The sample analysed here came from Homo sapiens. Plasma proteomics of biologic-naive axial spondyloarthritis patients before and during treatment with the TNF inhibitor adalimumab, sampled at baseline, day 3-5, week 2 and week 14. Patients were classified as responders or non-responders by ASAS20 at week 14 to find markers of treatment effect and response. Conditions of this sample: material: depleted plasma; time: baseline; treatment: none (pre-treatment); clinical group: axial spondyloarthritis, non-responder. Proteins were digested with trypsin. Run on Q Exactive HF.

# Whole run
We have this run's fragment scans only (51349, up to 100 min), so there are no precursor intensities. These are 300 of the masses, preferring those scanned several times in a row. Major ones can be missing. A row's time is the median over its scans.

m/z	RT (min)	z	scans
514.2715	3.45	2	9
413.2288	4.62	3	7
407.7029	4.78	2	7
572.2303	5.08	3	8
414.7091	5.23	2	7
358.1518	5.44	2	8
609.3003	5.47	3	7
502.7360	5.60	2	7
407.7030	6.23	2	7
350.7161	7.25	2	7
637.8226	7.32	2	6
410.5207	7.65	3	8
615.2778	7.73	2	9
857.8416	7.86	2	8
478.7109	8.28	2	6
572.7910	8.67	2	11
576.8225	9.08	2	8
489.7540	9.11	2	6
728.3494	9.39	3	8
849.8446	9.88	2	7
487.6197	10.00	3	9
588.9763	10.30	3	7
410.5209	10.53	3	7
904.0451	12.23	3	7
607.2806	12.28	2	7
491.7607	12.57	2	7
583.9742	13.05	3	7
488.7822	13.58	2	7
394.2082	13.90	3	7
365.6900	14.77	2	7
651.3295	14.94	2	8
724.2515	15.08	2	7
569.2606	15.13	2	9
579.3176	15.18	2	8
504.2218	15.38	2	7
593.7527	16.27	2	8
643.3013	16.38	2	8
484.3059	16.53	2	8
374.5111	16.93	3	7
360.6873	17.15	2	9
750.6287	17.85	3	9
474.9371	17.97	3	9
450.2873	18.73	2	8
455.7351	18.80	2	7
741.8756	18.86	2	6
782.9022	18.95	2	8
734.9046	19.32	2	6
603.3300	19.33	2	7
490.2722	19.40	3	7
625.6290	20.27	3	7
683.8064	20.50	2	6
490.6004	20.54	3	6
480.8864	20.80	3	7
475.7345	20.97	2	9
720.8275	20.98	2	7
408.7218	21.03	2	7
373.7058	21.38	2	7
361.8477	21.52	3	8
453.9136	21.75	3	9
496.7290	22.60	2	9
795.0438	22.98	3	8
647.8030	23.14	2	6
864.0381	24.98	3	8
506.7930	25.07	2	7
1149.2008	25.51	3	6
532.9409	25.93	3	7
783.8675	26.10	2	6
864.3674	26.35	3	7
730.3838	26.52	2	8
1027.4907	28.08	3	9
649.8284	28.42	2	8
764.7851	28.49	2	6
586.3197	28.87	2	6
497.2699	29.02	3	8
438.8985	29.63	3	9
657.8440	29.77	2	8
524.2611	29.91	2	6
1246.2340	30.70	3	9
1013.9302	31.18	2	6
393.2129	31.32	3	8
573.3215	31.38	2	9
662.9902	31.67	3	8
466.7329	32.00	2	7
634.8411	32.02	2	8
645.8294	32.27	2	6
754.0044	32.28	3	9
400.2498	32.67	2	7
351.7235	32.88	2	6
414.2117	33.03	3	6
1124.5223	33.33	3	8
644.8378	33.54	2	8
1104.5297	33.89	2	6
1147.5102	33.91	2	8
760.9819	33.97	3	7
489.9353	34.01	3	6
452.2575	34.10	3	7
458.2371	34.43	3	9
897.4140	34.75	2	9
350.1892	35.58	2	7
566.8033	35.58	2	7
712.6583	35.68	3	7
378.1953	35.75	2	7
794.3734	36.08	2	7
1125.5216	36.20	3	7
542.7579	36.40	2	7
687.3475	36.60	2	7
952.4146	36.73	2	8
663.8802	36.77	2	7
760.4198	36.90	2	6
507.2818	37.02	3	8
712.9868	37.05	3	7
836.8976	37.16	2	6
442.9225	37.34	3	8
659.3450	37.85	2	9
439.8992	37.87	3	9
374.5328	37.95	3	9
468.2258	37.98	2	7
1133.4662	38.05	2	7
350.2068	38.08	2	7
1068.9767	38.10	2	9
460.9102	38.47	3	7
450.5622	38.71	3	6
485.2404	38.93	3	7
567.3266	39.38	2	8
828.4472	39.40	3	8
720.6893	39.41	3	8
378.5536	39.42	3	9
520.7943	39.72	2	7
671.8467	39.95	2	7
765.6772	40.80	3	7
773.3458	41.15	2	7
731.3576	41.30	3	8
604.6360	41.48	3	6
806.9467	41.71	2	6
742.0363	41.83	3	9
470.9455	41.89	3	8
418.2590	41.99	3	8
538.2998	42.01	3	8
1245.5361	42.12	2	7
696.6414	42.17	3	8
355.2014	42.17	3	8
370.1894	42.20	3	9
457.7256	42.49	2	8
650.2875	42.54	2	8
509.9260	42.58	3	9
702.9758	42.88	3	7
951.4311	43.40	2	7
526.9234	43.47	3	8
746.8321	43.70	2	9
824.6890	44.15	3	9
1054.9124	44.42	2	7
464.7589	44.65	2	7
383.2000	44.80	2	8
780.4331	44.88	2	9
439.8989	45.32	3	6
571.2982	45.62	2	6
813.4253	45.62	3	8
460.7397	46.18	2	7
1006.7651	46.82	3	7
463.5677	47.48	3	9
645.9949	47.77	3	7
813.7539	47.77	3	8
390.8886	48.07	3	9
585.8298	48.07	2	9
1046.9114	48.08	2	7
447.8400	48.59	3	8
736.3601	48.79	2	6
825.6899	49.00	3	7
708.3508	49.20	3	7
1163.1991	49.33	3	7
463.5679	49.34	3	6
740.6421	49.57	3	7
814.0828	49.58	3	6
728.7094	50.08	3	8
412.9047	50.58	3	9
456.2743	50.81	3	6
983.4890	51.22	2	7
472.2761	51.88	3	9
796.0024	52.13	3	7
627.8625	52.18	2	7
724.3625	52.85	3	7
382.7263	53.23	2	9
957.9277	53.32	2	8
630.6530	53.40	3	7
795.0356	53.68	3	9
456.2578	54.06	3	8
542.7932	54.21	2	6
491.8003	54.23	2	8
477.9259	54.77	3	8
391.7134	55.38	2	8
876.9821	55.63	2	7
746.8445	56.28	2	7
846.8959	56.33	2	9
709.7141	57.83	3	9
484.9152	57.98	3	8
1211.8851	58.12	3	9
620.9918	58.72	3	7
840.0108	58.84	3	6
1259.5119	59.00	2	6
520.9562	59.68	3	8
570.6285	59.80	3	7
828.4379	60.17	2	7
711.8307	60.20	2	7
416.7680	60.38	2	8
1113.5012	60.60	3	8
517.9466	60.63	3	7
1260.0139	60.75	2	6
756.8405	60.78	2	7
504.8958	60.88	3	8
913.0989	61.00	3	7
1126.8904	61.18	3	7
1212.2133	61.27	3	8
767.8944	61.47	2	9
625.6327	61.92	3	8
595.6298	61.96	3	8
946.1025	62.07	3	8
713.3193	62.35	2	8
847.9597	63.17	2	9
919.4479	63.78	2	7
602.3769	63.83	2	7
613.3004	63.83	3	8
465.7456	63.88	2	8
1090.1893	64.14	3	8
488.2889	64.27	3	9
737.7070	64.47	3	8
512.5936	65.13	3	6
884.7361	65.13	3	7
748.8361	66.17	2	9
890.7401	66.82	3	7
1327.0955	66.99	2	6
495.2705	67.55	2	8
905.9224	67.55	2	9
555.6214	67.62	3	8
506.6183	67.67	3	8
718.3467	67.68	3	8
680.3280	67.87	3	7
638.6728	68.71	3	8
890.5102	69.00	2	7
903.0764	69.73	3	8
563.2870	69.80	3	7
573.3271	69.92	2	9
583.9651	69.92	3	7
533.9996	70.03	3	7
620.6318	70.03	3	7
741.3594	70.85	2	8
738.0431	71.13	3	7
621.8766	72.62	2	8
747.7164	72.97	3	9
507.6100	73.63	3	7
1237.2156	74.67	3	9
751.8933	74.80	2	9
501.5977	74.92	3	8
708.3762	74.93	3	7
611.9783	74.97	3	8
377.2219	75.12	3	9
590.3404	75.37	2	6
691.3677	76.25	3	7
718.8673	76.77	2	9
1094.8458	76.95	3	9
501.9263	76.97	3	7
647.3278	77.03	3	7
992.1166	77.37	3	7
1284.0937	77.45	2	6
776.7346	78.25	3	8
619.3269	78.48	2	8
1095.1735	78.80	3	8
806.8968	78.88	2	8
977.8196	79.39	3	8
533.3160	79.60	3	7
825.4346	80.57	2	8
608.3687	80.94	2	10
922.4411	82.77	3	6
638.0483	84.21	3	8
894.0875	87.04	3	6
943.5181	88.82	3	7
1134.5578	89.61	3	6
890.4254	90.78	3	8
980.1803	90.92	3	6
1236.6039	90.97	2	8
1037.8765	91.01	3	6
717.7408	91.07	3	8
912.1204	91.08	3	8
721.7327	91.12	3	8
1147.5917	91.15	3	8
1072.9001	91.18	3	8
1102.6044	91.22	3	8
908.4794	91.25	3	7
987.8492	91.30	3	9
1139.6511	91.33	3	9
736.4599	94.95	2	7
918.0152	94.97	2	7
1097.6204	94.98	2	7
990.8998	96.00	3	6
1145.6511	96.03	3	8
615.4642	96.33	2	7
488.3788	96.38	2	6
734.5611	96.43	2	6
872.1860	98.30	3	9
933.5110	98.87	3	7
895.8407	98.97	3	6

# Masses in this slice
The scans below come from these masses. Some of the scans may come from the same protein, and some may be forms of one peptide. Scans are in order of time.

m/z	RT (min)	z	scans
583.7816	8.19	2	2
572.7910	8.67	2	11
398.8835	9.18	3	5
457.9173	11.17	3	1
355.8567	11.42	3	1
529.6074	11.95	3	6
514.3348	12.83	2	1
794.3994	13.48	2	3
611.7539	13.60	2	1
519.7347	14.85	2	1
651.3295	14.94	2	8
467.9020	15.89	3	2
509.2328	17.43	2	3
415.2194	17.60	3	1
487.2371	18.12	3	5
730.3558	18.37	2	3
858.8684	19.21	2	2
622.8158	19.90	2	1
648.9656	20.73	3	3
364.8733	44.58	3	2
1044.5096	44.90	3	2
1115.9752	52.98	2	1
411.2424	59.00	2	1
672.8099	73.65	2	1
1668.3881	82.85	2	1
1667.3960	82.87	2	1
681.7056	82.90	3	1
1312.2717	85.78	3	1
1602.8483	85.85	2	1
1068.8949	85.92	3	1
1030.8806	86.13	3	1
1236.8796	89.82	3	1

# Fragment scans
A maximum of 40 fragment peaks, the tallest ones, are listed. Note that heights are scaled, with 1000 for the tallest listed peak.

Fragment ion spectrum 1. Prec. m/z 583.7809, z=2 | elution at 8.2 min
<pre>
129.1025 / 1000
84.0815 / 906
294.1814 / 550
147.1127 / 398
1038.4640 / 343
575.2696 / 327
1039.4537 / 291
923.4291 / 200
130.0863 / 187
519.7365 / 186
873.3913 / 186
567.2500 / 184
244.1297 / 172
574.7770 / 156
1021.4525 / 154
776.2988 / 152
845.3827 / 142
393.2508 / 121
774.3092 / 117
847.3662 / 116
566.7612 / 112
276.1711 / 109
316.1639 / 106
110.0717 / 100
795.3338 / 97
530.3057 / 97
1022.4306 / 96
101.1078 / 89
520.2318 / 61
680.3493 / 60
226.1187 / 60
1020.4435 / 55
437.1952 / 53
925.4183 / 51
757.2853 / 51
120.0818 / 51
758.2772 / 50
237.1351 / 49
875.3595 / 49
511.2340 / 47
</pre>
Assigned peaks: 147.1127 -> y1, 294.1814 -> y2, 393.2508 -> y3, 530.3057 -> y4, 923.4291 -> y7, 1038.4640 -> y8, 519.7365 -> y8(2+), 244.1297 -> b2, 774.3092 -> b6, 873.3913 -> b7, 437.1952 -> b7(2+), 1020.4435 -> b8, 129.1025 -> y1-H2O, 130.0863 -> y1-NH3, 276.1711 -> y2-H2O, 1021.4525 -> y8-NH3, 226.1187 -> b2-H2O, 757.2853 -> b6-NH3, 101.1078 -> a1, 845.3827 -> a7, 574.7770 -> precursor-H2O(2+), 575.2696 -> precursor-NH3(2+), 237.1351 -> int(HV), 84.0815 -> imm K-NH3, 110.0717 -> imm H, 120.0818 -> imm F
Peptide: KDNEQHVFK + a sodium ion in place of a proton (+21.982 Da) (site open) (fairly high, 90%)

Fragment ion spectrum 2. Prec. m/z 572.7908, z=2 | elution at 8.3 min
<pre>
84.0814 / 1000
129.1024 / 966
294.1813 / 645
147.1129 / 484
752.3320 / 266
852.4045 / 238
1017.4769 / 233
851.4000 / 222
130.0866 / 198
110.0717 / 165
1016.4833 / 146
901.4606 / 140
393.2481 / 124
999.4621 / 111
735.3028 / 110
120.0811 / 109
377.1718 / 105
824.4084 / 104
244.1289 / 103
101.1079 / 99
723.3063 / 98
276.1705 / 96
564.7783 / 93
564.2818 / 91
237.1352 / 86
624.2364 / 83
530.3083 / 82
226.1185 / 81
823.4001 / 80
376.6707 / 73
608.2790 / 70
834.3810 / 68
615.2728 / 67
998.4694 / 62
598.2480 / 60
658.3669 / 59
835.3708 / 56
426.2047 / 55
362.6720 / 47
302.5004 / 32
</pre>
Compared with scan 1, the neutral mass is about 21.98 Da lighter. The peaks in common include scan 1's b2, y1, y2, y3 and y4. Moved by the same mass, divided by the ion's charge: scan 1's b6 to 752.3320, b7 to 851.4000, b7(2+) to 426.2047, b8 to 998.4694, y7 to 901.4606.
Assigned peaks: 147.1129 -> y1, 294.1813 -> y2, 393.2481 -> y3, 530.3083 -> y4, 658.3669 -> y5, 901.4606 -> y7, 1016.4833 -> y8, 244.1289 -> b2, 615.2728 -> b5, 752.3320 -> b6, 376.6707 -> b6(2+), 851.4000 -> b7, 426.2047 -> b7(2+), 998.4694 -> b8, 129.1024 -> y1-H2O, 130.0866 -> y1-NH3, 276.1705 -> y2-H2O, 999.4621 -> y8-NH3, 226.1185 -> b2-H2O, 598.2480 -> b5-NH3, 735.3028 -> b6-NH3, 834.3810 -> b7-NH3, 101.1079 -> a1, 823.4001 -> a7, 564.2818 -> precursor-NH3(2+), 237.1352 -> int(HV), 84.0814 -> imm K-NH3, 110.0717 -> imm H, 120.0811 -> imm F, 564.7783 -> precursor-NH3(2+) M+1, 852.4045 -> b7 M+1
Peptide: KDNEQHVFK (high, 99%)

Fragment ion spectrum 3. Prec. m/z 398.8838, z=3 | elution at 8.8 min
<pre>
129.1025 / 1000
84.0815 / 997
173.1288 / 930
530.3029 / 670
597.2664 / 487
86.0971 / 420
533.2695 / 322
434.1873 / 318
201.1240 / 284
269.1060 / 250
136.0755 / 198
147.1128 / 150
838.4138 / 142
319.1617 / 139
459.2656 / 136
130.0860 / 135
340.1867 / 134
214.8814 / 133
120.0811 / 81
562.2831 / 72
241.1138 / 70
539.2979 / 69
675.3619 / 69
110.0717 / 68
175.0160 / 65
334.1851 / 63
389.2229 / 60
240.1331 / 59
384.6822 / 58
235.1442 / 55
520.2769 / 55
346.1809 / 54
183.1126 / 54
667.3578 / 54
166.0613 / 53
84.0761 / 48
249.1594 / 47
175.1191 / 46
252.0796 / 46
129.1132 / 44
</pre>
Assigned peaks: 147.1128 -> y1, 319.1617 -> y3, 434.1873 -> y4, 562.2831 -> y5, 675.3619 -> y6, 520.2769 -> b4, 129.1025 -> y1-H2O, 130.0860 -> y1-NH3, 240.1331 -> b2-H2O, 340.1867 -> b3-NH3, 84.0815 -> imm K-NH3, 86.0971 -> imm L/I, 136.0755 -> imm Y
Peptide: KEVYIKN(deam)GDK (high, 99%)

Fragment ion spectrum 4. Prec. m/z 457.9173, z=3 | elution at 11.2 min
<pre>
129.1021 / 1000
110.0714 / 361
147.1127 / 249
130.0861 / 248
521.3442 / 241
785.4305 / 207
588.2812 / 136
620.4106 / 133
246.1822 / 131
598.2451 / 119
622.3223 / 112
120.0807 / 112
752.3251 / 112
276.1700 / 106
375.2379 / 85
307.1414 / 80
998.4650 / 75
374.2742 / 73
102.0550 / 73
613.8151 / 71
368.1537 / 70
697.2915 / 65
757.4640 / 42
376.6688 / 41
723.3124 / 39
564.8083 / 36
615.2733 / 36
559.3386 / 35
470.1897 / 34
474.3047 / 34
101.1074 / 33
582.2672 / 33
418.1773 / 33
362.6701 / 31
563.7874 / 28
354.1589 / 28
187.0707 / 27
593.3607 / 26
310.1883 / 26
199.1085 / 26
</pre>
Relative to scan 2, this peptide measures about 227.16 Da heavier. The peaks in common include that scan's b5, b6, b6(2+), b8 and y1. Moved by the same mass: that scan's y2 to 521.3442 (y4 here), y3 to 620.4106 (y5 here), y4 to 757.4640 (y6 here).
Assigned peaks: 147.1127 -> y1, 246.1822 -> y2, 374.2742 -> y3, 521.3442 -> y4, 620.4106 -> y5, 757.4640 -> y6, 564.8083 -> y9(2+), 622.3223 -> y10(2+), 615.2733 -> b5, 752.3251 -> b6, 376.6688 -> b6(2+), 998.4650 -> b8, 563.7874 -> b9(2+), 129.1021 -> y1-H2O, 130.0861 -> y1-NH3, 613.8151 -> y10-NH3(2+), 470.1897 -> b4-NH3, 598.2451 -> b5-NH3, 368.1537 -> b6-NH3(2+), 101.1074 -> a1, 276.1700 -> int(FK), 375.2379 -> int(VFK), 474.3047 -> int(VFKV), 102.0550 -> imm E, 110.0714 -> imm H, 120.0807 -> imm F
Peptide: KDNEQHVFKVK (high, 99%)

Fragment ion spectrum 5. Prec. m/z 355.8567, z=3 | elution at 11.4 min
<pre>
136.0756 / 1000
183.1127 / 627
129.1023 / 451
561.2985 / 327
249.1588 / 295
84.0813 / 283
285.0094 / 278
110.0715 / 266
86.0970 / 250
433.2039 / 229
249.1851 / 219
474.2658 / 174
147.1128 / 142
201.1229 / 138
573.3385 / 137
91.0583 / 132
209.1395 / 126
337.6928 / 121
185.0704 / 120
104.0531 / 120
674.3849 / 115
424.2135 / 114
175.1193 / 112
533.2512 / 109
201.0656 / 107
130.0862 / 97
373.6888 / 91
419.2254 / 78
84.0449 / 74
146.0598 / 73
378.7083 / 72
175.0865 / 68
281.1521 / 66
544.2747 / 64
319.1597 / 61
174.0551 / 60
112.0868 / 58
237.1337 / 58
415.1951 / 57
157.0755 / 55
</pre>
Against scan 3, this peptide measures about 129.08 Da lighter. The peaks in common include that scan's y1 and y3. Shifted by that mass: that scan's y5 to 433.2039 (y4 here).
Assigned peaks: 147.1128 -> y1, 319.1597 -> y3, 433.2039 -> y4, 561.2985 -> y5, 281.1521 -> y5(2+), 674.3849 -> y6, 337.6928 -> y6(2+), 419.2254 -> y7(2+), 129.1023 -> y1-H2O, 130.0862 -> y1-NH3, 415.1951 -> y4-H2O, 544.2747 -> y5-NH3, 201.1229 -> a2, 84.0449 -> imm E-H2O, 84.0813 -> imm K-NH3, 86.0970 -> imm L/I, 136.0756 -> imm Y
Peptide: EVYIKNGDK (high, 99%)

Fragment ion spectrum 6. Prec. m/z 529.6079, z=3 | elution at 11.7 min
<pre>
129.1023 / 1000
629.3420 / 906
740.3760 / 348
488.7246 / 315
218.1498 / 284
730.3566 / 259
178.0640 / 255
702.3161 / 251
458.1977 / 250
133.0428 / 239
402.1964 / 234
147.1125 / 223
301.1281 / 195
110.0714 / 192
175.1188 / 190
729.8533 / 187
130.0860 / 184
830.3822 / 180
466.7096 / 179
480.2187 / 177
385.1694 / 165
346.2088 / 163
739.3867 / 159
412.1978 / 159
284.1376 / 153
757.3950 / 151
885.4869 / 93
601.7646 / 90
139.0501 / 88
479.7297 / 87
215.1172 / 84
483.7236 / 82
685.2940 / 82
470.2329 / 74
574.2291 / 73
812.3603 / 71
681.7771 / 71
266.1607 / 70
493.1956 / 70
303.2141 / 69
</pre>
Assigned peaks: 147.1125 -> y1, 218.1498 -> y2, 346.2088 -> y3, 629.3420 -> y5, 757.3950 -> y6, 885.4869 -> y7, 729.8533 -> y12(2+), 402.1964 -> b4, 702.3161 -> b6, 129.1023 -> y1-H2O, 130.0860 -> y1-NH3, 740.3760 -> y6-NH3, 385.1694 -> b4-NH3, 685.2940 -> b6-NH3, 266.1607 -> int(HK), 284.1376 -> int(PW), 301.1281 -> int(YH), 412.1978 -> int(QPW), 110.0714 -> imm H, 730.3566 -> y12(2+) M+1
Peptide: KGTDYHKQPWQAK (high, 99%)

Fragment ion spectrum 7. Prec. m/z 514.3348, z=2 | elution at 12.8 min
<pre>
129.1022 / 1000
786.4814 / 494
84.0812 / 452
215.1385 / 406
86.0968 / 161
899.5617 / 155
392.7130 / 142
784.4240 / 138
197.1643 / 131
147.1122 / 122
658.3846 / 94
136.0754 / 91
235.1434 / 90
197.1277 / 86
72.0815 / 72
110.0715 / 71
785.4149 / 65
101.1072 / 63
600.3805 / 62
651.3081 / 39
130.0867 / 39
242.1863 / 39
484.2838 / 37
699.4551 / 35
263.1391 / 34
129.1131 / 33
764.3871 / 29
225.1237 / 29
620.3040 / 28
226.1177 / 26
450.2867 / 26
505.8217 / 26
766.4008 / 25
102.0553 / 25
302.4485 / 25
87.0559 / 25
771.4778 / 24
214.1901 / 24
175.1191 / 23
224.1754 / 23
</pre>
Assigned peaks: 147.1122 -> y1, 600.3805 -> y5, 699.4551 -> y6, 786.4814 -> y7, 899.5617 -> y8, 450.2867 -> y8(2+), 242.1863 -> b2, 129.1022 -> y1-H2O, 130.0867 -> y1-NH3, 235.1434 -> y4-H2O(2+), 224.1754 -> b2-H2O, 101.1072 -> a1, 214.1901 -> a2, 505.8217 -> precursor-NH3(2+), 72.0815 -> imm V, 84.0812 -> imm K-NH3, 86.0968 -> imm L/I, 129.1131 -> imm R
Peptide: KISVIRPSK (high, 99%)

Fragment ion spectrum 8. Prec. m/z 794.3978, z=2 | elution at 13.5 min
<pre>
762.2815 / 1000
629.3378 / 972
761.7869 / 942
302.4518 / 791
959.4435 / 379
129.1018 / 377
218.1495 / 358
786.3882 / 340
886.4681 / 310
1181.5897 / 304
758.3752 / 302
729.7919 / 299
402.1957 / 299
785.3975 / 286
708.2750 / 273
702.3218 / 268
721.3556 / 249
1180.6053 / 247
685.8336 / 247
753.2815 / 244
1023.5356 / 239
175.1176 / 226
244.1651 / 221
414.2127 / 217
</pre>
Compared with scan 6, the neutral mass is about 0.98 Da heavier. Recurring here: that scan's b4, b6, y2 and y5. Shifted by that mass: scan 6's y6 to 758.3752, y7 to 886.4681.
Assigned peaks: 218.1495 -> y2, 629.3378 -> y5, 758.3752 -> y6, 886.4681 -> y7, 1023.5356 -> y8, 402.1957 -> b4, 702.3218 -> b6, 959.4435 -> b8, 685.8336 -> b11(2+), 721.3556 -> b12(2+), 129.1018 -> y1-H2O, 785.3975 -> precursor-H2O(2+)
Peptide: KGTDYHKQ(deam)PWQAK (high, 99%)

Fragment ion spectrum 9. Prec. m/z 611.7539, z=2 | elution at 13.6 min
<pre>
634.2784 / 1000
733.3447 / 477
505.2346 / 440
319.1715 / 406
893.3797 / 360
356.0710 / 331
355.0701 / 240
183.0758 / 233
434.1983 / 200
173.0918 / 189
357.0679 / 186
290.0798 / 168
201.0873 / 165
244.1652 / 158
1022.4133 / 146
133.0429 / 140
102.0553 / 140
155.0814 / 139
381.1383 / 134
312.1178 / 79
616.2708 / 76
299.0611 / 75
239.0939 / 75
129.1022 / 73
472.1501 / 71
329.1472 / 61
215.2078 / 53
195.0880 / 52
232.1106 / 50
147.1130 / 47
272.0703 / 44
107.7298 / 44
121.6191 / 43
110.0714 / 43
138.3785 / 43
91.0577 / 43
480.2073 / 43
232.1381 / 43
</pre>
Assigned peaks: 232.1381 -> y2, 319.1715 -> y3, 434.1983 -> y4, 505.2346 -> y5, 634.2784 -> y6, 733.3447 -> y7, 893.3797 -> y8, 1022.4133 -> y9, 201.0873 -> b2, 616.2708 -> y6-H2O, 183.0758 -> b2-H2O, 312.1178 -> b3-H2O, 472.1501 -> b4-H2O, 102.0553 -> a1, 173.0918 -> a2, 272.0703 -> int(EC(cam)-H2O), 290.0798 -> int(EC(cam)), 133.0429 -> imm C(cam)
Peptide: EAEC(cam)VEADSGR (high, 99%)

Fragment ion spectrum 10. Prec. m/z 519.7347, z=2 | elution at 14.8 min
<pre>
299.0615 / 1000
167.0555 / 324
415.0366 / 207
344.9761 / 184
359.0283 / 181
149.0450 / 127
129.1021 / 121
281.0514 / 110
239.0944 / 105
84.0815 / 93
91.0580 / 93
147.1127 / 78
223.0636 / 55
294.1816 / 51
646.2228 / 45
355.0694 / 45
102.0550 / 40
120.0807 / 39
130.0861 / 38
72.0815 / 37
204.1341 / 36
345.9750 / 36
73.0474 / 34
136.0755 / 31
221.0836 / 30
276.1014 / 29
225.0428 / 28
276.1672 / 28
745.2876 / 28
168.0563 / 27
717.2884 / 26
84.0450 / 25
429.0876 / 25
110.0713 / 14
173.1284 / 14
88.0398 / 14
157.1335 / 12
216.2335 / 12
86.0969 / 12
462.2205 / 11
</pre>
Assigned peaks: 147.1127 -> y1, 294.1816 -> y2, 462.2205 -> y7(2+), 646.2228 -> b5, 745.2876 -> b6, 129.1021 -> y1-H2O, 130.0861 -> y1-NH3, 88.0398 -> a1, 717.2884 -> a6, 72.0815 -> imm V, 84.0450 -> imm Q-NH3, 84.0815 -> imm K-NH3, 110.0713 -> imm H, 120.0807 -> imm F
Peptide: DNEQHVFK + a sodium ion in place of a proton (+21.982 Da) (site open) (low, 40%)

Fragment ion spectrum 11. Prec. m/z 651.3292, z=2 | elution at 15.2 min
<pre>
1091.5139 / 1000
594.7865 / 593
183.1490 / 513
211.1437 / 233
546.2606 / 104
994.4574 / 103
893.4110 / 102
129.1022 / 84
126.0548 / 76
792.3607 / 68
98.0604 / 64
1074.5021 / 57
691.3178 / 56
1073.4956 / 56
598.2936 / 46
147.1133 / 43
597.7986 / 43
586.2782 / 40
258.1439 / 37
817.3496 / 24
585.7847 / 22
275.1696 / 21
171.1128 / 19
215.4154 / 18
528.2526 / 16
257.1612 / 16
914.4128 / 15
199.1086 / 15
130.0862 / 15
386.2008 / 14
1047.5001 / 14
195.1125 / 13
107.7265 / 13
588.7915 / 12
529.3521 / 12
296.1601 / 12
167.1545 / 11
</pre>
Assigned peaks: 147.1133 -> y1, 275.1696 -> y2, 691.3178 -> y5, 792.3607 -> y6, 893.4110 -> y7, 994.4574 -> y8, 1091.5139 -> y9, 546.2606 -> y9(2+), 594.7865 -> y10(2+), 211.1437 -> b2, 129.1022 -> y1-H2O, 130.0862 -> y1-NH3, 257.1612 -> y2-H2O, 258.1439 -> y2-NH3, 386.2008 -> y3-NH3, 1073.4956 -> y9-H2O, 585.7847 -> y10-H2O(2+), 586.2782 -> y10-NH3(2+), 183.1490 -> a2, 171.1128 -> int(PT-CO), 195.1125 -> int(PP), 199.1086 -> int(PT), 296.1601 -> int(PPT), 1074.5021 -> y9-H2O M+1
Peptide: LPPTTTC(cam)QQQK (high, 99%)

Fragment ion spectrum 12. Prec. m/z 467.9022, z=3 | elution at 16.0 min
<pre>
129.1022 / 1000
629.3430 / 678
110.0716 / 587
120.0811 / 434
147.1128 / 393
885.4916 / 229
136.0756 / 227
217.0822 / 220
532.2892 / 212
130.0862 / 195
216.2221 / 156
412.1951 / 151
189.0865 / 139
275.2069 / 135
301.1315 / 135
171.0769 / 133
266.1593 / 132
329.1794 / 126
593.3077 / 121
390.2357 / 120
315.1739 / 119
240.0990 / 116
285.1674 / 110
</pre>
Against scan 6, the neutral mass is about 185.12 Da lighter. The peaks in common include scan 6's y1, y5 and y7. Moved by the same mass: that scan's b4 to 217.0822 (b2 here).
Assigned peaks: 147.1128 -> y1, 532.2892 -> y4, 629.3430 -> y5, 315.1739 -> y5(2+), 885.4916 -> y7, 593.3077 -> y9(2+), 217.0822 -> b2, 129.1022 -> y1-H2O, 130.0862 -> y1-NH3, 329.1794 -> y3-NH3, 189.0865 -> a2, 266.1593 -> int(HK), 301.1315 -> int(YH), 412.1951 -> int(QPW), 110.0716 -> imm H, 136.0756 -> imm Y
Peptide: TDYHKQPWQAK (high, 99%)

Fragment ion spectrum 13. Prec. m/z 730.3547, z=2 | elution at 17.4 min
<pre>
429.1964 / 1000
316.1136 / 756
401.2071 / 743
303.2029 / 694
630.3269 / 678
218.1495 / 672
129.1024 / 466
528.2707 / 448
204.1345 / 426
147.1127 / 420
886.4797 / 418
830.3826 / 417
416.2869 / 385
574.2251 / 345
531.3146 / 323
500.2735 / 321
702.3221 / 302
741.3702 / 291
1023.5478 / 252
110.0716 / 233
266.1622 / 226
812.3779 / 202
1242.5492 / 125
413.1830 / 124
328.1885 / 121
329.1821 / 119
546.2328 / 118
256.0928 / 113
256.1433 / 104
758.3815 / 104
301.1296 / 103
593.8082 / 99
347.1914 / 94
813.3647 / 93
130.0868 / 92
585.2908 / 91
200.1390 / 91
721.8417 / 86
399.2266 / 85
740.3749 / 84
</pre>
Relative to scan 8, this peptide measures about 128.09 Da lighter. Shared peaks include that scan's y2, y6, y7 and y8. Moved by the same mass: scan 8's b6 to 574.2251 (b5 here).
Assigned peaks: 147.1127 -> y1, 218.1495 -> y2, 347.1914 -> y3, 630.3269 -> y5, 758.3815 -> y6, 886.4797 -> y7, 1023.5478 -> y8, 593.8082 -> y9(2+), 574.2251 -> b5, 702.3221 -> b6, 830.3826 -> b7, 1242.5492 -> b10, 129.1024 -> y1-H2O, 130.0868 -> y1-NH3, 200.1390 -> y2-H2O, 329.1821 -> y3-H2O, 741.3702 -> y6-NH3, 585.2908 -> y9-NH3(2+), 256.0928 -> b3-H2O, 812.3779 -> b7-H2O, 813.3647 -> b7-NH3, 546.2328 -> a5, 721.8417 -> precursor-NH3(2+), 266.1622 -> int(HK), 301.1296 -> int(YH), 413.1830 -> int(PWQ(deam)), 110.0716 -> imm H
Peptide: GTDYHKQPWQ(deam)AK (high, 99%)

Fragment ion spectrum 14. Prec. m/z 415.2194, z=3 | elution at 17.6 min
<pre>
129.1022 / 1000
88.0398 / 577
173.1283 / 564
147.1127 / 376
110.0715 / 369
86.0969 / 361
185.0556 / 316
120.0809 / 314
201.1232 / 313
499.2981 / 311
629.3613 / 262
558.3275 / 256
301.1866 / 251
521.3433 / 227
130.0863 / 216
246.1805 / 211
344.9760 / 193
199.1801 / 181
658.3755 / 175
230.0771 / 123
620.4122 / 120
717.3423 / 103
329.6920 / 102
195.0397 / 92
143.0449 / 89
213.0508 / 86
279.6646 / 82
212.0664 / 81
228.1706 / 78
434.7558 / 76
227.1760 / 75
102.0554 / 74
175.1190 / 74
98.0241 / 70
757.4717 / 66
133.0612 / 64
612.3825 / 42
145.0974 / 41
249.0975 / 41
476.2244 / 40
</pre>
Against scan 4, the neutral mass is about 128.09 Da lighter. Recurring here: that scan's y1, y2, y4, y5 and y6.
Assigned peaks: 147.1127 -> y1, 246.1805 -> y2, 521.3433 -> y4, 620.4122 -> y5, 757.4717 -> y6, 230.0771 -> b2, 129.1022 -> y1-H2O, 130.0863 -> y1-NH3, 228.1706 -> y2-H2O, 434.7558 -> y7-NH3(2+), 212.0664 -> b2-H2O, 213.0508 -> b2-NH3, 88.0398 -> a1, 102.0554 -> imm E, 110.0715 -> imm H, 120.0809 -> imm F
Peptide: DNEQHVFKVK (high, 99%)

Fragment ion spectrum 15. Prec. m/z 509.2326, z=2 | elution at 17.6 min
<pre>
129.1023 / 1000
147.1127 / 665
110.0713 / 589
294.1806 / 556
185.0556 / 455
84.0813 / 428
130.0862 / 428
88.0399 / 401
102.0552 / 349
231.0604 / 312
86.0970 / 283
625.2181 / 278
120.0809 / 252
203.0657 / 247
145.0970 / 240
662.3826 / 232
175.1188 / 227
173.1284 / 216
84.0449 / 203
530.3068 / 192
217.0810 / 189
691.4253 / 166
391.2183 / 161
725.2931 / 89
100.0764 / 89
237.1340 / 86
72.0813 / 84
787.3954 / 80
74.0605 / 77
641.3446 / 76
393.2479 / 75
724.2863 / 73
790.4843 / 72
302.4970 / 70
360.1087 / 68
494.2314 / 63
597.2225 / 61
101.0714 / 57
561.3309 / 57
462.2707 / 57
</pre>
Relative to scan 2, the neutral mass is about 127.12 Da lighter. Shared peaks include scan 2's y1, y2, y3 and y4. Shifted by that mass: scan 2's b6 to 625.2181 (b5 here), b7 to 724.2863 (b6 here).
Assigned peaks: 147.1127 -> y1, 294.1806 -> y2, 393.2479 -> y3, 530.3068 -> y4, 231.0604 -> b2, 625.2181 -> b5, 724.2863 -> b6, 129.1023 -> y1-H2O, 130.0862 -> y1-NH3, 641.3446 -> y5-NH3, 88.0399 -> a1, 203.0657 -> a2, 597.2225 -> a5, 237.1340 -> int(HV), 494.2314 -> int(EQHV), 72.0813 -> imm V, 84.0449 -> imm E-H2O, 84.0813 -> imm K-NH3, 101.0714 -> imm Q, 102.0552 -> imm E, 110.0713 -> imm H, 120.0809 -> imm F
Peptide: DN(deam)EQHVFK (high, 98%)

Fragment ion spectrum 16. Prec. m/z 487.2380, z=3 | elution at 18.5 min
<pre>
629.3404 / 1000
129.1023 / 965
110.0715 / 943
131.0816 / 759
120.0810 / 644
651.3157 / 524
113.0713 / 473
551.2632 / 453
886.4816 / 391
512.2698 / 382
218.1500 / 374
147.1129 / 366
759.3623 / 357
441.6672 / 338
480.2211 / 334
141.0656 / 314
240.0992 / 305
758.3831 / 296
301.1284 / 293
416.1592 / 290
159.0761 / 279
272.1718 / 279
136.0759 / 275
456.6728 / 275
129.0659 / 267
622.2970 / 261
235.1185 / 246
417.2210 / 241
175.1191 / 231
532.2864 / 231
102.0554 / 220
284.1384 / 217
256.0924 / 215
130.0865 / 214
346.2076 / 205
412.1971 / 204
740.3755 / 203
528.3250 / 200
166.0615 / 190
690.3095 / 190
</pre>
Same neutral mass as scan 13, in a different charge state. A modification may sit on another residue here, which would move the fragments between the two sites. The peaks in common include scan 13's y1, y2, y6 and y7.
Assigned peaks: 147.1129 -> y1, 218.1500 -> y2, 346.2076 -> y3, 532.2864 -> y4, 629.3404 -> y5, 758.3831 -> y6, 886.4816 -> y7, 512.2698 -> y8(2+), 651.3157 -> y10(2+), 159.0761 -> b2, 129.1023 -> y1-H2O, 130.0865 -> y1-NH3, 141.0656 -> b2-H2O, 256.0924 -> b3-H2O, 131.0816 -> a2, 284.1384 -> int(PW), 301.1284 -> int(YH), 412.1971 -> int(PWQ), 416.1592 -> int(DYH), 110.0715 -> imm H, 136.0759 -> imm Y
Peptide: GTDYHKQ(deam)PWQAK (high, 99%)

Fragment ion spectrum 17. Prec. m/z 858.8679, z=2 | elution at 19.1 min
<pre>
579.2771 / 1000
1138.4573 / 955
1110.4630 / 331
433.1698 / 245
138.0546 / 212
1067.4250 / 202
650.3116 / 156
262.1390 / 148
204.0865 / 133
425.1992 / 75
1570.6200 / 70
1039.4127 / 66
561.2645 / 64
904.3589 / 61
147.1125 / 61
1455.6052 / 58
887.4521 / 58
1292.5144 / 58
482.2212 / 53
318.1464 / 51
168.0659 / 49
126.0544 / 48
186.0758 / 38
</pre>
Assigned peaks: 147.1125 -> y1, 262.1390 -> y2, 425.1992 -> y3, 482.2212 -> y4, 579.2771 -> y5, 650.3116 -> y6, 904.3589 -> b8, 1067.4250 -> b9, 1138.4573 -> b10, 1292.5144 -> b12, 1455.6052 -> b13, 1570.6200 -> b14, 561.2645 -> y5-H2O, 1110.4630 -> y10-NH3, 318.1464 -> int(PGY), 433.1698 -> int(PGYD)
Peptide: GSC(cam)ERDAQYAPGYDK (high, 99%)

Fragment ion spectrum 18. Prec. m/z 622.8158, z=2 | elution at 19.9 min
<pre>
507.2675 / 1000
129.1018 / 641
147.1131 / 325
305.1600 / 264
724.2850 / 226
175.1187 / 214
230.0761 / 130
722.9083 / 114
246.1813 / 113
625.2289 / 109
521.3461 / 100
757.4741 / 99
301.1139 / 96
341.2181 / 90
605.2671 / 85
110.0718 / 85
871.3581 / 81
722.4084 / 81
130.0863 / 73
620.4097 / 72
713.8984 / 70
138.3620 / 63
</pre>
Relative to scan 14, the neutral mass is about 0.98 Da heavier. The peaks in common include that scan's b2, y1, y2, y4, y5 and y6.
Assigned peaks: 147.1131 -> y1, 246.1813 -> y2, 521.3461 -> y4, 620.4097 -> y5, 757.4741 -> y6, 230.0761 -> b2, 625.2289 -> b5, 724.2850 -> b6, 871.3581 -> b7, 129.1018 -> y1-H2O, 130.0863 -> y1-NH3, 110.0718 -> imm H
Peptide: DNEQ(deam)HVFKVK (fairly high, 95%)

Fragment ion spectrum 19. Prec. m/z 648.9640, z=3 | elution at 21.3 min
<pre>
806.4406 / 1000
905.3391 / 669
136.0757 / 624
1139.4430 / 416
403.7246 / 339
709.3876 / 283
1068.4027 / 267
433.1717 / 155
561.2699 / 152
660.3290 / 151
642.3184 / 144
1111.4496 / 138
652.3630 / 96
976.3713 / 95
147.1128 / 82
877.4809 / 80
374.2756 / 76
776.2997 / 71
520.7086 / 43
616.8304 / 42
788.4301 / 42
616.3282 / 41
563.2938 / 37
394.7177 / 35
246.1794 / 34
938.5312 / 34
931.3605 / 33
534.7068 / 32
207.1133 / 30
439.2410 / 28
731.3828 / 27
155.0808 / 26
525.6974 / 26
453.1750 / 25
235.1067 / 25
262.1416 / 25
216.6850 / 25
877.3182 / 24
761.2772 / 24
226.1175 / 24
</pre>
Assigned peaks: 147.1128 -> y1, 246.1794 -> y2, 374.2756 -> y3, 652.3630 -> y5, 709.3876 -> y6, 806.4406 -> y7, 403.7246 -> y7(2+), 877.4809 -> y8, 439.2410 -> y8(2+), 776.2997 -> b7, 905.3391 -> b8, 453.1750 -> b8(2+), 1068.4027 -> b9, 534.7068 -> b9(2+), 1139.4430 -> b10, 788.4301 -> y7-H2O, 394.7177 -> y7-H2O(2+), 525.6974 -> b9-H2O(2+), 1111.4496 -> a10, 155.0808 -> int(PG), 207.1133 -> int(YA-CO), 226.1175 -> int(APG), 235.1067 -> int(YA), 433.1717 -> int(PGYD), 561.2699 -> int(PGYDK), 136.0757 -> imm Y
Peptide: GSC(cam)ERDAQ(deam)YAPGYDKVK (high, 99%)

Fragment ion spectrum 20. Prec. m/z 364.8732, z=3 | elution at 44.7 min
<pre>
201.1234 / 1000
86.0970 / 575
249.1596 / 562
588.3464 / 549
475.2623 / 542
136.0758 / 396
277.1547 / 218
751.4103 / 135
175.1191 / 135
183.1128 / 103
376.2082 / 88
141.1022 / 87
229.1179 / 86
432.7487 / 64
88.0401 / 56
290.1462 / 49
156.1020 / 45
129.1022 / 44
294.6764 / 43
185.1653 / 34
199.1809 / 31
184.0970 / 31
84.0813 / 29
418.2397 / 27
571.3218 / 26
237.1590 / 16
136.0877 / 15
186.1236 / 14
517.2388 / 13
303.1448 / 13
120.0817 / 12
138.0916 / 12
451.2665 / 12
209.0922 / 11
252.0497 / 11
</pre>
Assigned peaks: 175.1191 -> y1, 290.1462 -> y2, 418.2397 -> y3, 475.2623 -> y4, 588.3464 -> y5, 294.6764 -> y5(2+), 751.4103 -> y6, 376.2082 -> y6(2+), 432.7487 -> y7(2+), 229.1179 -> b2, 571.3218 -> y5-NH3, 88.0401 -> a1, 201.1234 -> a2, 186.1236 -> int(GK), 249.1596 -> int(LY-CO), 277.1547 -> int(LY), 84.0813 -> imm K-NH3, 86.0970 -> imm L/I, 136.0758 -> imm Y
Peptide: DLLYIGKDR (high, 99%)

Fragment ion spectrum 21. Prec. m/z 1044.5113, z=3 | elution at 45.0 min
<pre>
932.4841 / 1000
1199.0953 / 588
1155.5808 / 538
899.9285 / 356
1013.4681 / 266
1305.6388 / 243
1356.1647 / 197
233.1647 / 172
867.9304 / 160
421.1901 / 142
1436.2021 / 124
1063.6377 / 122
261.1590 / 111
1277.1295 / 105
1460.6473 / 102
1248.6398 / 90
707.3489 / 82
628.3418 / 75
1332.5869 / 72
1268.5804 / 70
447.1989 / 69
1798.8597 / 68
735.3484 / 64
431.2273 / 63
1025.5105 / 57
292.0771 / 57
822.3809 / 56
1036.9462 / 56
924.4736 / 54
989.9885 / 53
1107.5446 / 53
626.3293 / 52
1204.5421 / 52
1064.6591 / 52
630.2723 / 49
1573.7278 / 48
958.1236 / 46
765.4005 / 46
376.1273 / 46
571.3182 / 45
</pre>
Assigned peaks: 1063.6377 -> y10, 932.4841 -> y17(2+), 989.9885 -> y18(2+), 1025.5105 -> y19(2+), 1155.5808 -> y21(2+), 1199.0953 -> y22(2+), 1248.6398 -> y23(2+), 1277.1295 -> y24(2+), 1305.6388 -> y25(2+), 1356.1647 -> y26(2+), 1436.2021 -> y27(2+), 261.1590 -> b2, 421.1901 -> b3, 735.3484 -> b7, 822.3809 -> b8, 1268.5804 -> b12, 233.1647 -> a2, 707.3489 -> a7, 376.1273 -> int(NTC(cam))
Peptide: FLC(cam)TGGVSPYADPNTC(cam)RGDSGGPLIVHKR (fairly high, 90%)
Apparently also in the isolation window: MC(cam)PQLQQYEM(ox)HGPEGLR/2 at m/z 1045.47, with 292.0771 -> b2, 571.3182 -> y5, 628.3418 -> y6, 630.2723 -> b5, 765.4005 -> y7, 1204.5421 -> y10, 1798.8597 -> y15

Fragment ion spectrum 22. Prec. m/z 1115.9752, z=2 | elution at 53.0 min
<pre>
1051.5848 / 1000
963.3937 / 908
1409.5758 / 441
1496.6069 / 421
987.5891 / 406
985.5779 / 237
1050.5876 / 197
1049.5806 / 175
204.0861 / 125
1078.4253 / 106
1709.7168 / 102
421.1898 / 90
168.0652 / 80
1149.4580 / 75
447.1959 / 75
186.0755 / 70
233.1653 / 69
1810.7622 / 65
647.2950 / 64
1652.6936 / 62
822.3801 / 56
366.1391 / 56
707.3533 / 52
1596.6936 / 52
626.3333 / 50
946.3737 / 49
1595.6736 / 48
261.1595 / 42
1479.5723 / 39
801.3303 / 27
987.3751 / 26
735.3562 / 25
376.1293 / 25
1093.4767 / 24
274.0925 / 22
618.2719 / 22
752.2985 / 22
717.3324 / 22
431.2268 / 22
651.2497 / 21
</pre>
Relative to scan 21, the neutral mass is about 900.58 Da lighter. Recurring here: that scan's b2, b3 and b8.
Assigned peaks: 651.2497 -> y6, 752.2985 -> y7, 963.3937 -> y9, 1078.4253 -> y10, 1149.4580 -> y11, 1409.5758 -> y13, 1496.6069 -> y14, 1595.6736 -> y15, 1652.6936 -> y16, 1709.7168 -> y17, 1810.7622 -> y18, 261.1595 -> b2, 421.1898 -> b3, 822.3801 -> b8, 946.3737 -> y9-NH3, 1479.5723 -> y14-NH3, 618.2719 -> b6-H2O, 717.3324 -> b7-H2O, 233.1653 -> a2, 376.1293 -> int(NTC(cam))
Peptide: FLC(cam)TGGVSPYADPNTC(cam)RGDSG (high, 99%)

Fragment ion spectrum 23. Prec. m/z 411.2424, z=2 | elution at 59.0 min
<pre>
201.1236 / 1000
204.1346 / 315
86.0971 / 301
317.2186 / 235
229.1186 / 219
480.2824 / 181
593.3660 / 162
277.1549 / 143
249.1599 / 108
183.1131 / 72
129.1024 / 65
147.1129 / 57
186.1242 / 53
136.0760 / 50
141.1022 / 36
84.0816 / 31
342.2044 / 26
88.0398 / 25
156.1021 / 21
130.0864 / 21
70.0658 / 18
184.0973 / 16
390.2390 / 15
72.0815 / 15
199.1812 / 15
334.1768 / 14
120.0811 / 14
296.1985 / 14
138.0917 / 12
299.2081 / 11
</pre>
Against scan 20, this peptide measures about 271.13 Da lighter. The peaks in common include that scan's b2. Shifted by that mass: that scan's y3 to 147.1129 (y1 here), y4 to 204.1346 (y2 here), y5 to 317.2186 (y3 here), y6 to 480.2824 (y4 here).
Assigned peaks: 147.1129 -> y1, 204.1346 -> y2, 317.2186 -> y3, 480.2824 -> y4, 593.3660 -> y5, 229.1186 -> b2, 342.2044 -> b3, 129.1024 -> y1-H2O, 130.0864 -> y1-NH3, 186.1242 -> y2-H2O, 299.2081 -> y3-H2O, 88.0398 -> a1, 201.1236 -> a2, 249.1599 -> int(LY-CO), 277.1549 -> int(LY), 334.1768 -> int(YIG), 390.2390 -> int(LLY), 84.0816 -> imm K-NH3, 86.0971 -> imm L/I, 136.0760 -> imm Y
Peptide: DLLYIGK (high, 99%)

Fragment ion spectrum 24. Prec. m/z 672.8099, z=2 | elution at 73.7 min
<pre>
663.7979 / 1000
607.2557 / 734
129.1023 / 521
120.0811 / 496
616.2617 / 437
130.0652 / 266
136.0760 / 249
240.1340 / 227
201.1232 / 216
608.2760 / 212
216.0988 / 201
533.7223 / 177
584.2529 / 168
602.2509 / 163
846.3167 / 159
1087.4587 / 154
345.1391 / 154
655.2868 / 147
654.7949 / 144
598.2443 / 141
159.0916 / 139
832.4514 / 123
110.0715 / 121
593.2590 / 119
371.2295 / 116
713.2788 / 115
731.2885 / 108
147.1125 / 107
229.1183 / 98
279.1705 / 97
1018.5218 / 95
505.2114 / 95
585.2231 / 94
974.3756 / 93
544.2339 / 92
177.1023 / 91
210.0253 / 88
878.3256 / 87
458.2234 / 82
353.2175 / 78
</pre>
Assigned peaks: 279.1705 -> y2, 602.2509 -> y5, 731.2885 -> y6, 846.3167 -> y7, 974.3756 -> y8, 1087.4587 -> y9, 608.2760 -> y10(2+), 371.2295 -> b3, 505.2114 -> b8(2+), 533.7223 -> b9(2+), 607.2557 -> b10(2+), 584.2529 -> y5-H2O, 713.2788 -> y6-H2O, 240.1340 -> b2-H2O, 353.2175 -> b3-H2O, 878.3256 -> b7-H2O, 598.2443 -> b10-H2O(2+), 663.7979 -> precursor-H2O(2+), 120.0811 -> imm F
Peptide: EKLQDEDLGFL plus a potassium ion in place of a proton (+37.956 Da), site not determined (fairly high, 90%)

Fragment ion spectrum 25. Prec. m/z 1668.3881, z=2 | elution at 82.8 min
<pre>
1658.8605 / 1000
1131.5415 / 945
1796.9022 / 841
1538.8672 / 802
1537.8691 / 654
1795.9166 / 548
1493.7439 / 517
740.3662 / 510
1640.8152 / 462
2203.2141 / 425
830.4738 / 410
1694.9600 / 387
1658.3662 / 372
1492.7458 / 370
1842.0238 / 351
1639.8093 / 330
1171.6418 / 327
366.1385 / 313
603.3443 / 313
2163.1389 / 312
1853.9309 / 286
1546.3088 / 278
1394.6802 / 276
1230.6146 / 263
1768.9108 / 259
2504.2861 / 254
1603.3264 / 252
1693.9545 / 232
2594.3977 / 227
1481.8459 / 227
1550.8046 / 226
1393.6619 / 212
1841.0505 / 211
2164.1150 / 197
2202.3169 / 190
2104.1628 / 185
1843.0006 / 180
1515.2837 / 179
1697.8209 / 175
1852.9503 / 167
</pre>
Assigned peaks: 603.3443 -> y6, 830.4738 -> y8, 1481.8459 -> y14, 1538.8672 -> y15, 1694.9600 -> y17, 1842.0238 -> y18, 2104.1628 -> y20, 2203.2141 -> y21, 2594.3977 -> y24, 1546.3088 -> y28(2+), 1603.3264 -> y29(2+), 740.3662 -> b6, 1131.5415 -> b9, 1230.6146 -> b10, 1393.6619 -> b11, 1492.7458 -> b12, 1639.8093 -> b13, 1795.9166 -> b15, 1852.9503 -> b16, 2504.2861 -> b22, 1515.2837 -> b27(2+), 1550.8046 -> b28(2+), 1658.3662 -> precursor-H2O(2+), 1658.8605 -> precursor-NH3(2+), 1493.7439 -> b12 M+1, 1640.8152 -> b13 M+1
Peptide: KNPREDYLDVYVFGVGPLVN(deam)QVNINALASK picked at isotope +2 (low, 60%); KNPREDYLDVYVFGVGPLVNQ(deam)VNINALASK picked at isotope +2 (very low, 25%)

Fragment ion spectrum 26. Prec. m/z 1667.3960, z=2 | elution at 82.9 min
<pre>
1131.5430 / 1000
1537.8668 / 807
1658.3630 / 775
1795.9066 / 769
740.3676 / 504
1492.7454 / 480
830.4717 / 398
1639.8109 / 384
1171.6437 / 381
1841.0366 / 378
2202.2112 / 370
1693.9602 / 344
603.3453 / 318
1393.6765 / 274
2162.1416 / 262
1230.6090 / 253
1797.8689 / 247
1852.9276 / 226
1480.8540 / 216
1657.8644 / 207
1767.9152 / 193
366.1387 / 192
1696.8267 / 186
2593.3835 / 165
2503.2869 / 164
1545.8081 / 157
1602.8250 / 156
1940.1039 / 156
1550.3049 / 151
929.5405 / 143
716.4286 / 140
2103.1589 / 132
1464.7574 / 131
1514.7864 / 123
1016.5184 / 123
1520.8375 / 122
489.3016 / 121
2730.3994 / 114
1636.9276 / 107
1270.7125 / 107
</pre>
Assigned peaks: 489.3016 -> y5, 603.3453 -> y6, 716.4286 -> y7, 830.4717 -> y8, 929.5405 -> y9, 1171.6437 -> y11, 1270.7125 -> y12, 1480.8540 -> y14, 1537.8668 -> y15, 1636.9276 -> y16, 1693.9602 -> y17, 1841.0366 -> y18, 1940.1039 -> y19, 2103.1589 -> y20, 2202.2112 -> y21, 2593.3835 -> y24, 1545.8081 -> y28(2+), 1602.8250 -> y29(2+), 740.3676 -> b6, 1016.5184 -> b8, 1131.5430 -> b9, 1230.6090 -> b10, 1393.6765 -> b11, 1492.7454 -> b12, 1639.8109 -> b13, 1696.8267 -> b14, 1795.9066 -> b15, 1852.9276 -> b16, 2162.1416 -> b19, 2503.2869 -> b22, 2730.3994 -> b24, 1514.7864 -> b27(2+), 1550.3049 -> b28(2+), 1520.8375 -> y15-NH3, 1767.9152 -> a15, 1657.8644 -> precursor-H2O(2+), 1658.3630 -> precursor-NH3(2+)
Peptide: KNPREDYLDVYVFGVGPLVNQVNINALASK picked at isotope +1 (high, 99%)

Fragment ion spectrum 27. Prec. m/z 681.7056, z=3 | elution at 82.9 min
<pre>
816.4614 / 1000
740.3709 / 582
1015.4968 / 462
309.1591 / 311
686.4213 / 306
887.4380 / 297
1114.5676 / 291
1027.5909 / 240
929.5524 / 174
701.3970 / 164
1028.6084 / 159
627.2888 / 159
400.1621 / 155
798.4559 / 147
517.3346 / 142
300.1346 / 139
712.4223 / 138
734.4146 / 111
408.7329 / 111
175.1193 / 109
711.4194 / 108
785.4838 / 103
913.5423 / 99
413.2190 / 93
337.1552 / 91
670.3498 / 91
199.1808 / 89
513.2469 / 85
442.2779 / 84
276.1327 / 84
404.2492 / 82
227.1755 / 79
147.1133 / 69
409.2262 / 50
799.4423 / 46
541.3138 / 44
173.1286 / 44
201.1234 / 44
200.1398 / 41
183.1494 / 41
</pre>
Assigned peaks: 147.1133 -> y1, 404.2492 -> y3, 517.3346 -> y4, 816.4614 -> y6, 408.7329 -> y6(2+), 929.5524 -> y7, 1028.6084 -> y8, 400.1621 -> b3, 513.2469 -> b4, 627.2888 -> b5, 740.3709 -> b6, 887.4380 -> b7, 1015.4968 -> b8, 1114.5676 -> b9, 701.3970 -> y5-H2O, 798.4559 -> y6-H2O, 799.4423 -> y6-NH3, 276.1327 -> int(FQ), 300.1346 -> int(PW(ox)), 413.2190 -> int(LPW(ox)), 541.3138 -> int(PW(ox)LK)
Peptide: DFHINLFQVLPW(ox)LKEK (medium, 70%); DFHINLFQVLP(ox)WLKEK (very low, 5%)
The doubt is over which residue is modified.

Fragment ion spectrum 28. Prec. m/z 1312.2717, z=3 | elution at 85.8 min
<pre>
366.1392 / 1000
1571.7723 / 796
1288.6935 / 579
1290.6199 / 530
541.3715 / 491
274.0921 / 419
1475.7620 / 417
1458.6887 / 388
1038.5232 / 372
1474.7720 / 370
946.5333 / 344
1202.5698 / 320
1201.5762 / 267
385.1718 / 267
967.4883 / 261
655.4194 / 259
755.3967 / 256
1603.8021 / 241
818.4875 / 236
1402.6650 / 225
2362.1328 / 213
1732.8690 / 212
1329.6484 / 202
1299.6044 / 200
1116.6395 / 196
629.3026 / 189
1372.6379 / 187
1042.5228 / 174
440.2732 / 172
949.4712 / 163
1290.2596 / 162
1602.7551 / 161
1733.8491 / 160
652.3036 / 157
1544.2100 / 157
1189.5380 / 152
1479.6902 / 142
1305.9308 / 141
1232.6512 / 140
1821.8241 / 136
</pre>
Assigned peaks: 440.2732 -> y3, 755.3967 -> y5, 1042.5228 -> y8, 1202.5698 -> y9, 1402.6650 -> y11, 1372.6379 -> y22(2+), 1479.6902 -> y24(2+), 1544.2100 -> y25(2+), 1189.5380 -> b10, 967.4883 -> y7-H2O, 1305.9308 -> precursor-NH3(3+)
Peptide: VKDM(ox)ENLEDVFYQMIDESQSLSLC(cam)GMVWEHRK picked at isotope +2 (fairly high, 90%)

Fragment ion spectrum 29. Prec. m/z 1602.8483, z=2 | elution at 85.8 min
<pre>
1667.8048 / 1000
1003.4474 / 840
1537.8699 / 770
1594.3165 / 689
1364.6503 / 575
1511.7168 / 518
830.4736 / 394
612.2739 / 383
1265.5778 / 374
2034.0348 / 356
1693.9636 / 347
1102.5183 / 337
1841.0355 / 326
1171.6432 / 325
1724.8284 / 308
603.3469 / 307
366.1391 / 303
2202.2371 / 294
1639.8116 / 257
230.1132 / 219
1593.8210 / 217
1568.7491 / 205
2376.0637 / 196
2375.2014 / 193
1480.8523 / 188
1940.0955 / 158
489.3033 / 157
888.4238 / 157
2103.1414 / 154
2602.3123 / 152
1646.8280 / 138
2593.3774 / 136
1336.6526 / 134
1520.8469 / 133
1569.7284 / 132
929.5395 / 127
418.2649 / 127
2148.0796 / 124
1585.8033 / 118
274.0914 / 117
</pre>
Assigned peaks: 418.2649 -> y4, 489.3033 -> y5, 603.3469 -> y6, 830.4736 -> y8, 929.5395 -> y9, 1171.6432 -> y11, 1480.8523 -> y14, 1537.8699 -> y15, 1693.9636 -> y17, 1841.0355 -> y18, 1940.0955 -> y19, 2202.2371 -> y21, 612.2739 -> b5, 888.4238 -> b7, 1003.4474 -> b8, 1102.5183 -> b9, 1265.5778 -> b10, 1364.6503 -> b11, 1511.7168 -> b12, 1568.7491 -> b13, 1667.8048 -> b14, 1724.8284 -> b15, 2034.0348 -> b18, 2148.0796 -> b19, 2375.2014 -> b21, 2602.3123 -> b23, 1520.8469 -> y15-NH3, 1336.6526 -> a11, 1639.8116 -> a14, 1593.8210 -> precursor-H2O(2+), 1594.3165 -> precursor-NH3(2+)
Peptide: NPREDYLDVYVFGVGPLVNQVNINALASK (fairly high, 90%)

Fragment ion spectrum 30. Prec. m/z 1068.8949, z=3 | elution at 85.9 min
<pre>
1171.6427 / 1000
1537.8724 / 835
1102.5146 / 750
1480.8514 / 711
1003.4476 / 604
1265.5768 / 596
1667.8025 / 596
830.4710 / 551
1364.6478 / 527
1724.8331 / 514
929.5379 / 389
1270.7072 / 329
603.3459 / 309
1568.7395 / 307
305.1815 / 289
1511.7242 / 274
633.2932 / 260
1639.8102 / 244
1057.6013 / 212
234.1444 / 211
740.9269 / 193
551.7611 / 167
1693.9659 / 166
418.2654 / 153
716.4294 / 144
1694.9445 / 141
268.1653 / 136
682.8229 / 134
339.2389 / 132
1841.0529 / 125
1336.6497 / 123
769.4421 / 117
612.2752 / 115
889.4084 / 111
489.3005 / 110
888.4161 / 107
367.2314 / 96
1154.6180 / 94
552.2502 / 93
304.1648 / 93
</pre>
Same neutral mass as scan 29, in a different charge state and at about the same time. The peaks in common include that scan's y5, y6, y8, y9, y11, y14, y15 and y17.
Assigned peaks: 234.1444 -> y2, 305.1815 -> y3, 418.2654 -> y4, 489.3005 -> y5, 603.3459 -> y6, 716.4294 -> y7, 830.4710 -> y8, 929.5379 -> y9, 1057.6013 -> y10, 1171.6427 -> y11, 1270.7072 -> y12, 1480.8514 -> y14, 740.9269 -> y14(2+), 1537.8724 -> y15, 769.4421 -> y15(2+), 1693.9659 -> y17, 612.2752 -> b5, 888.4161 -> b7, 1003.4476 -> b8, 1102.5146 -> b9, 551.7611 -> b9(2+), 1265.5768 -> b10, 633.2932 -> b10(2+), 1364.6478 -> b11, 682.8229 -> b11(2+), 1511.7242 -> b12, 1568.7395 -> b13, 1667.8025 -> b14, 1724.8331 -> b15, 1154.6180 -> y11-NH3, 1336.6497 -> a11, 1639.8102 -> a14, 268.1653 -> int(GPL), 304.1648 -> int(VFG), 367.2314 -> int(VGPL)
Peptide: NPREDYLDVYVFGVGPLVNQVNINALASK (high, 99%)

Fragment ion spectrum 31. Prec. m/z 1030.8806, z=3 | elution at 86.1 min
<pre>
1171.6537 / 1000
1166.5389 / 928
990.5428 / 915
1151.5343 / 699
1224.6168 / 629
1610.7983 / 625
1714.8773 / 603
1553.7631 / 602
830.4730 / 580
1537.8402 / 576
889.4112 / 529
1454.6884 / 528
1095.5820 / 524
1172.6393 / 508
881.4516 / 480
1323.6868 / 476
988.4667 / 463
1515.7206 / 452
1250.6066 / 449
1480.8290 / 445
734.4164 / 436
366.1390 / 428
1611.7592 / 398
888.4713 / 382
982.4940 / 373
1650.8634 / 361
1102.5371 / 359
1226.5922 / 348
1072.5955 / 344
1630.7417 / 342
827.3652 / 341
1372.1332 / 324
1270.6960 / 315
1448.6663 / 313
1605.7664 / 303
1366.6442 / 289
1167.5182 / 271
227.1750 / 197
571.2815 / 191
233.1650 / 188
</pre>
Relative to scan 30, this peptide measures about 114.04 Da lighter. The peaks in common include that scan's y8, y11, y12, y14 and y15. Shifted by that mass: that scan's b8 to 889.4112 (b7 here), b9 to 988.4667 (b8 here), b10 to 1151.5343 (b9 here), b11 to 1250.6066 (b10 here), b13 to 1454.6884 (b12 here).
Assigned peaks: 830.4730 -> y8, 1171.6537 -> y11, 1270.6960 -> y12, 1480.8290 -> y14, 1537.8402 -> y15, 889.4112 -> b7, 988.4667 -> b8, 1151.5343 -> b9, 1250.6066 -> b10, 1454.6884 -> b12, 1553.7631 -> b13, 1610.7983 -> b14
Peptide: PREDYLDVYVFGVGPLVNQVNINALASK (fairly high, 90%)

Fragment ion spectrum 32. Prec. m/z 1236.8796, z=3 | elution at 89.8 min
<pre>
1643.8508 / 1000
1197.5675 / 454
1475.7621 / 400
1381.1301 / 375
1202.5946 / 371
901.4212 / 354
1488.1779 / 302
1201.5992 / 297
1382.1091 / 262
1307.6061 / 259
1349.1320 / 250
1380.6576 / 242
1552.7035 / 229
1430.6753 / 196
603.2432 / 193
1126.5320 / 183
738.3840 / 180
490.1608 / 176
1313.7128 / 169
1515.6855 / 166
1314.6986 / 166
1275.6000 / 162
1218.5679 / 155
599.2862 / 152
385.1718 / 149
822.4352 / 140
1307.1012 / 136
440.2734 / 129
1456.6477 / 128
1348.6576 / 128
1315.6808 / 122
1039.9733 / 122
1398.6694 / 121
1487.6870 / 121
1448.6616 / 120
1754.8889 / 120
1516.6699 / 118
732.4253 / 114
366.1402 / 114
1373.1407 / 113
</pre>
Assigned peaks: 440.2734 -> y3, 1218.5679 -> y9, 1039.9733 -> y17(2+), 1307.6061 -> y21(2+), 1381.1301 -> y22(2+), 1430.6753 -> y23(2+), 1488.1779 -> y24(2+), 1552.7035 -> y25(2+), 490.1608 -> b4, 603.2432 -> b5, 1275.6000 -> y21-CH4SO(2+), 1349.1320 -> y22-CH4SO(2+), 1398.6694 -> y23-CH4SO(2+)
Peptide: DMENLEDVFYQMIDESQ(deam)SLSLC(cam)GM(ox)VWEHRK picked at isotope +2 (medium, 80%); DMENLEDVFYQ(deam)MIDESQSLSLC(cam)GM(ox)VWEHRK picked at isotope +2 (very low, 10%)

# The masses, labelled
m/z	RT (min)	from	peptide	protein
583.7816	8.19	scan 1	KDNEQHVFK + a sodium ion in place of a proton (+21.982 Da) (site open)	CFB
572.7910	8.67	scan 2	KDNEQHVFK	CFB
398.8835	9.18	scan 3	KEVYIKN(deam)GDK	CFB
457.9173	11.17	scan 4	KDNEQHVFKVK	CFB
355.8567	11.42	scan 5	EVYIKNGDK	CFB
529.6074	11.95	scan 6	KGTDYHKQPWQAK	CFB
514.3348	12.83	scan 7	KISVIRPSK	CFB
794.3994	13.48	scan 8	KGTDYHKQ(deam)PWQAK	CFB
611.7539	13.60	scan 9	EAEC(cam)VEADSGR	KRT83 (or a close relative), a contaminant
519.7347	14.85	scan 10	DNEQHVFK with a sodium ion in place of a proton (+21.982 Da) (unlocalised) (only a guess)	CFB, if the peptide is right
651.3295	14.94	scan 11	LPPTTTC(cam)QQQK	CFB
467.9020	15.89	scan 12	TDYHKQPWQAK	CFB
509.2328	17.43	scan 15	DN(deam)EQHVFK	CFB
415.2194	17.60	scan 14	DNEQHVFKVK	CFB
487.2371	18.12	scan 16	GTDYHKQ(deam)PWQAK	CFB
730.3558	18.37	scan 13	GTDYHKQPWQ(deam)AK	CFB
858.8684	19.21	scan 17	GSC(cam)ERDAQYAPGYDK	CFB
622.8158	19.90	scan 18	DNEQ(deam)HVFKVK	CFB
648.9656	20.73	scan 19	GSC(cam)ERDAQ(deam)YAPGYDKVK	CFB
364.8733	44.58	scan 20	DLLYIGKDR	CFB
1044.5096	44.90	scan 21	FLC(cam)TGGVSPYADPNTC(cam)RGDSGGPLIVHKR	CFB
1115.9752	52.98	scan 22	FLC(cam)TGGVSPYADPNTC(cam)RGDSG	CFB
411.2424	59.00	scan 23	DLLYIGK	CFB
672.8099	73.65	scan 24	EKLQDEDLGFL and a potassium ion in place of a proton (+37.956 Da), position not fixed by the fragments	CFB
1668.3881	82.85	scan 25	KNPREDYLDVYVFGVGPLVN(deam)QVNINALASK picked at isotope +2 (uncertain)	CFB
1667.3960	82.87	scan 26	KNPREDYLDVYVFGVGPLVNQVNINALASK picked at isotope +1	CFB
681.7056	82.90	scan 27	DFHINLFQVLPW(ox)LKEK (uncertain)	CFB, if the peptide is right
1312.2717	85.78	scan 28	VKDM(ox)ENLEDVFYQMIDESQSLSLC(cam)GMVWEHRK picked at isotope +2	CFB
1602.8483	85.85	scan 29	NPREDYLDVYVFGVGPLVNQVNINALASK	CFB
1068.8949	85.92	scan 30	NPREDYLDVYVFGVGPLVNQVNINALASK	CFB
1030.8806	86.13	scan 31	PREDYLDVYVFGVGPLVNQVNINALASK	CFB
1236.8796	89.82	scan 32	DMENLEDVFYQMIDESQ(deam)SLSLC(cam)GM(ox)VWEHRK picked at isotope +2 (uncertain)	CFB

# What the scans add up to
- Scans 1, 2, 3, 4, 5, 6, 7, 8, 11, 12, 13, 14, 15, 16, 17, 18, 19, 20, 21, 22, 23, 24, 25, 26, 28, 29, 30, 31 and 32: 23 peptides of Complement factor B (CFB, P00751). These scans cover residues 407-506, 609-619, 643-652, 654-670, 680-708 and 754-764 of its 764 residues. Scans 10 and 27 may belong here too.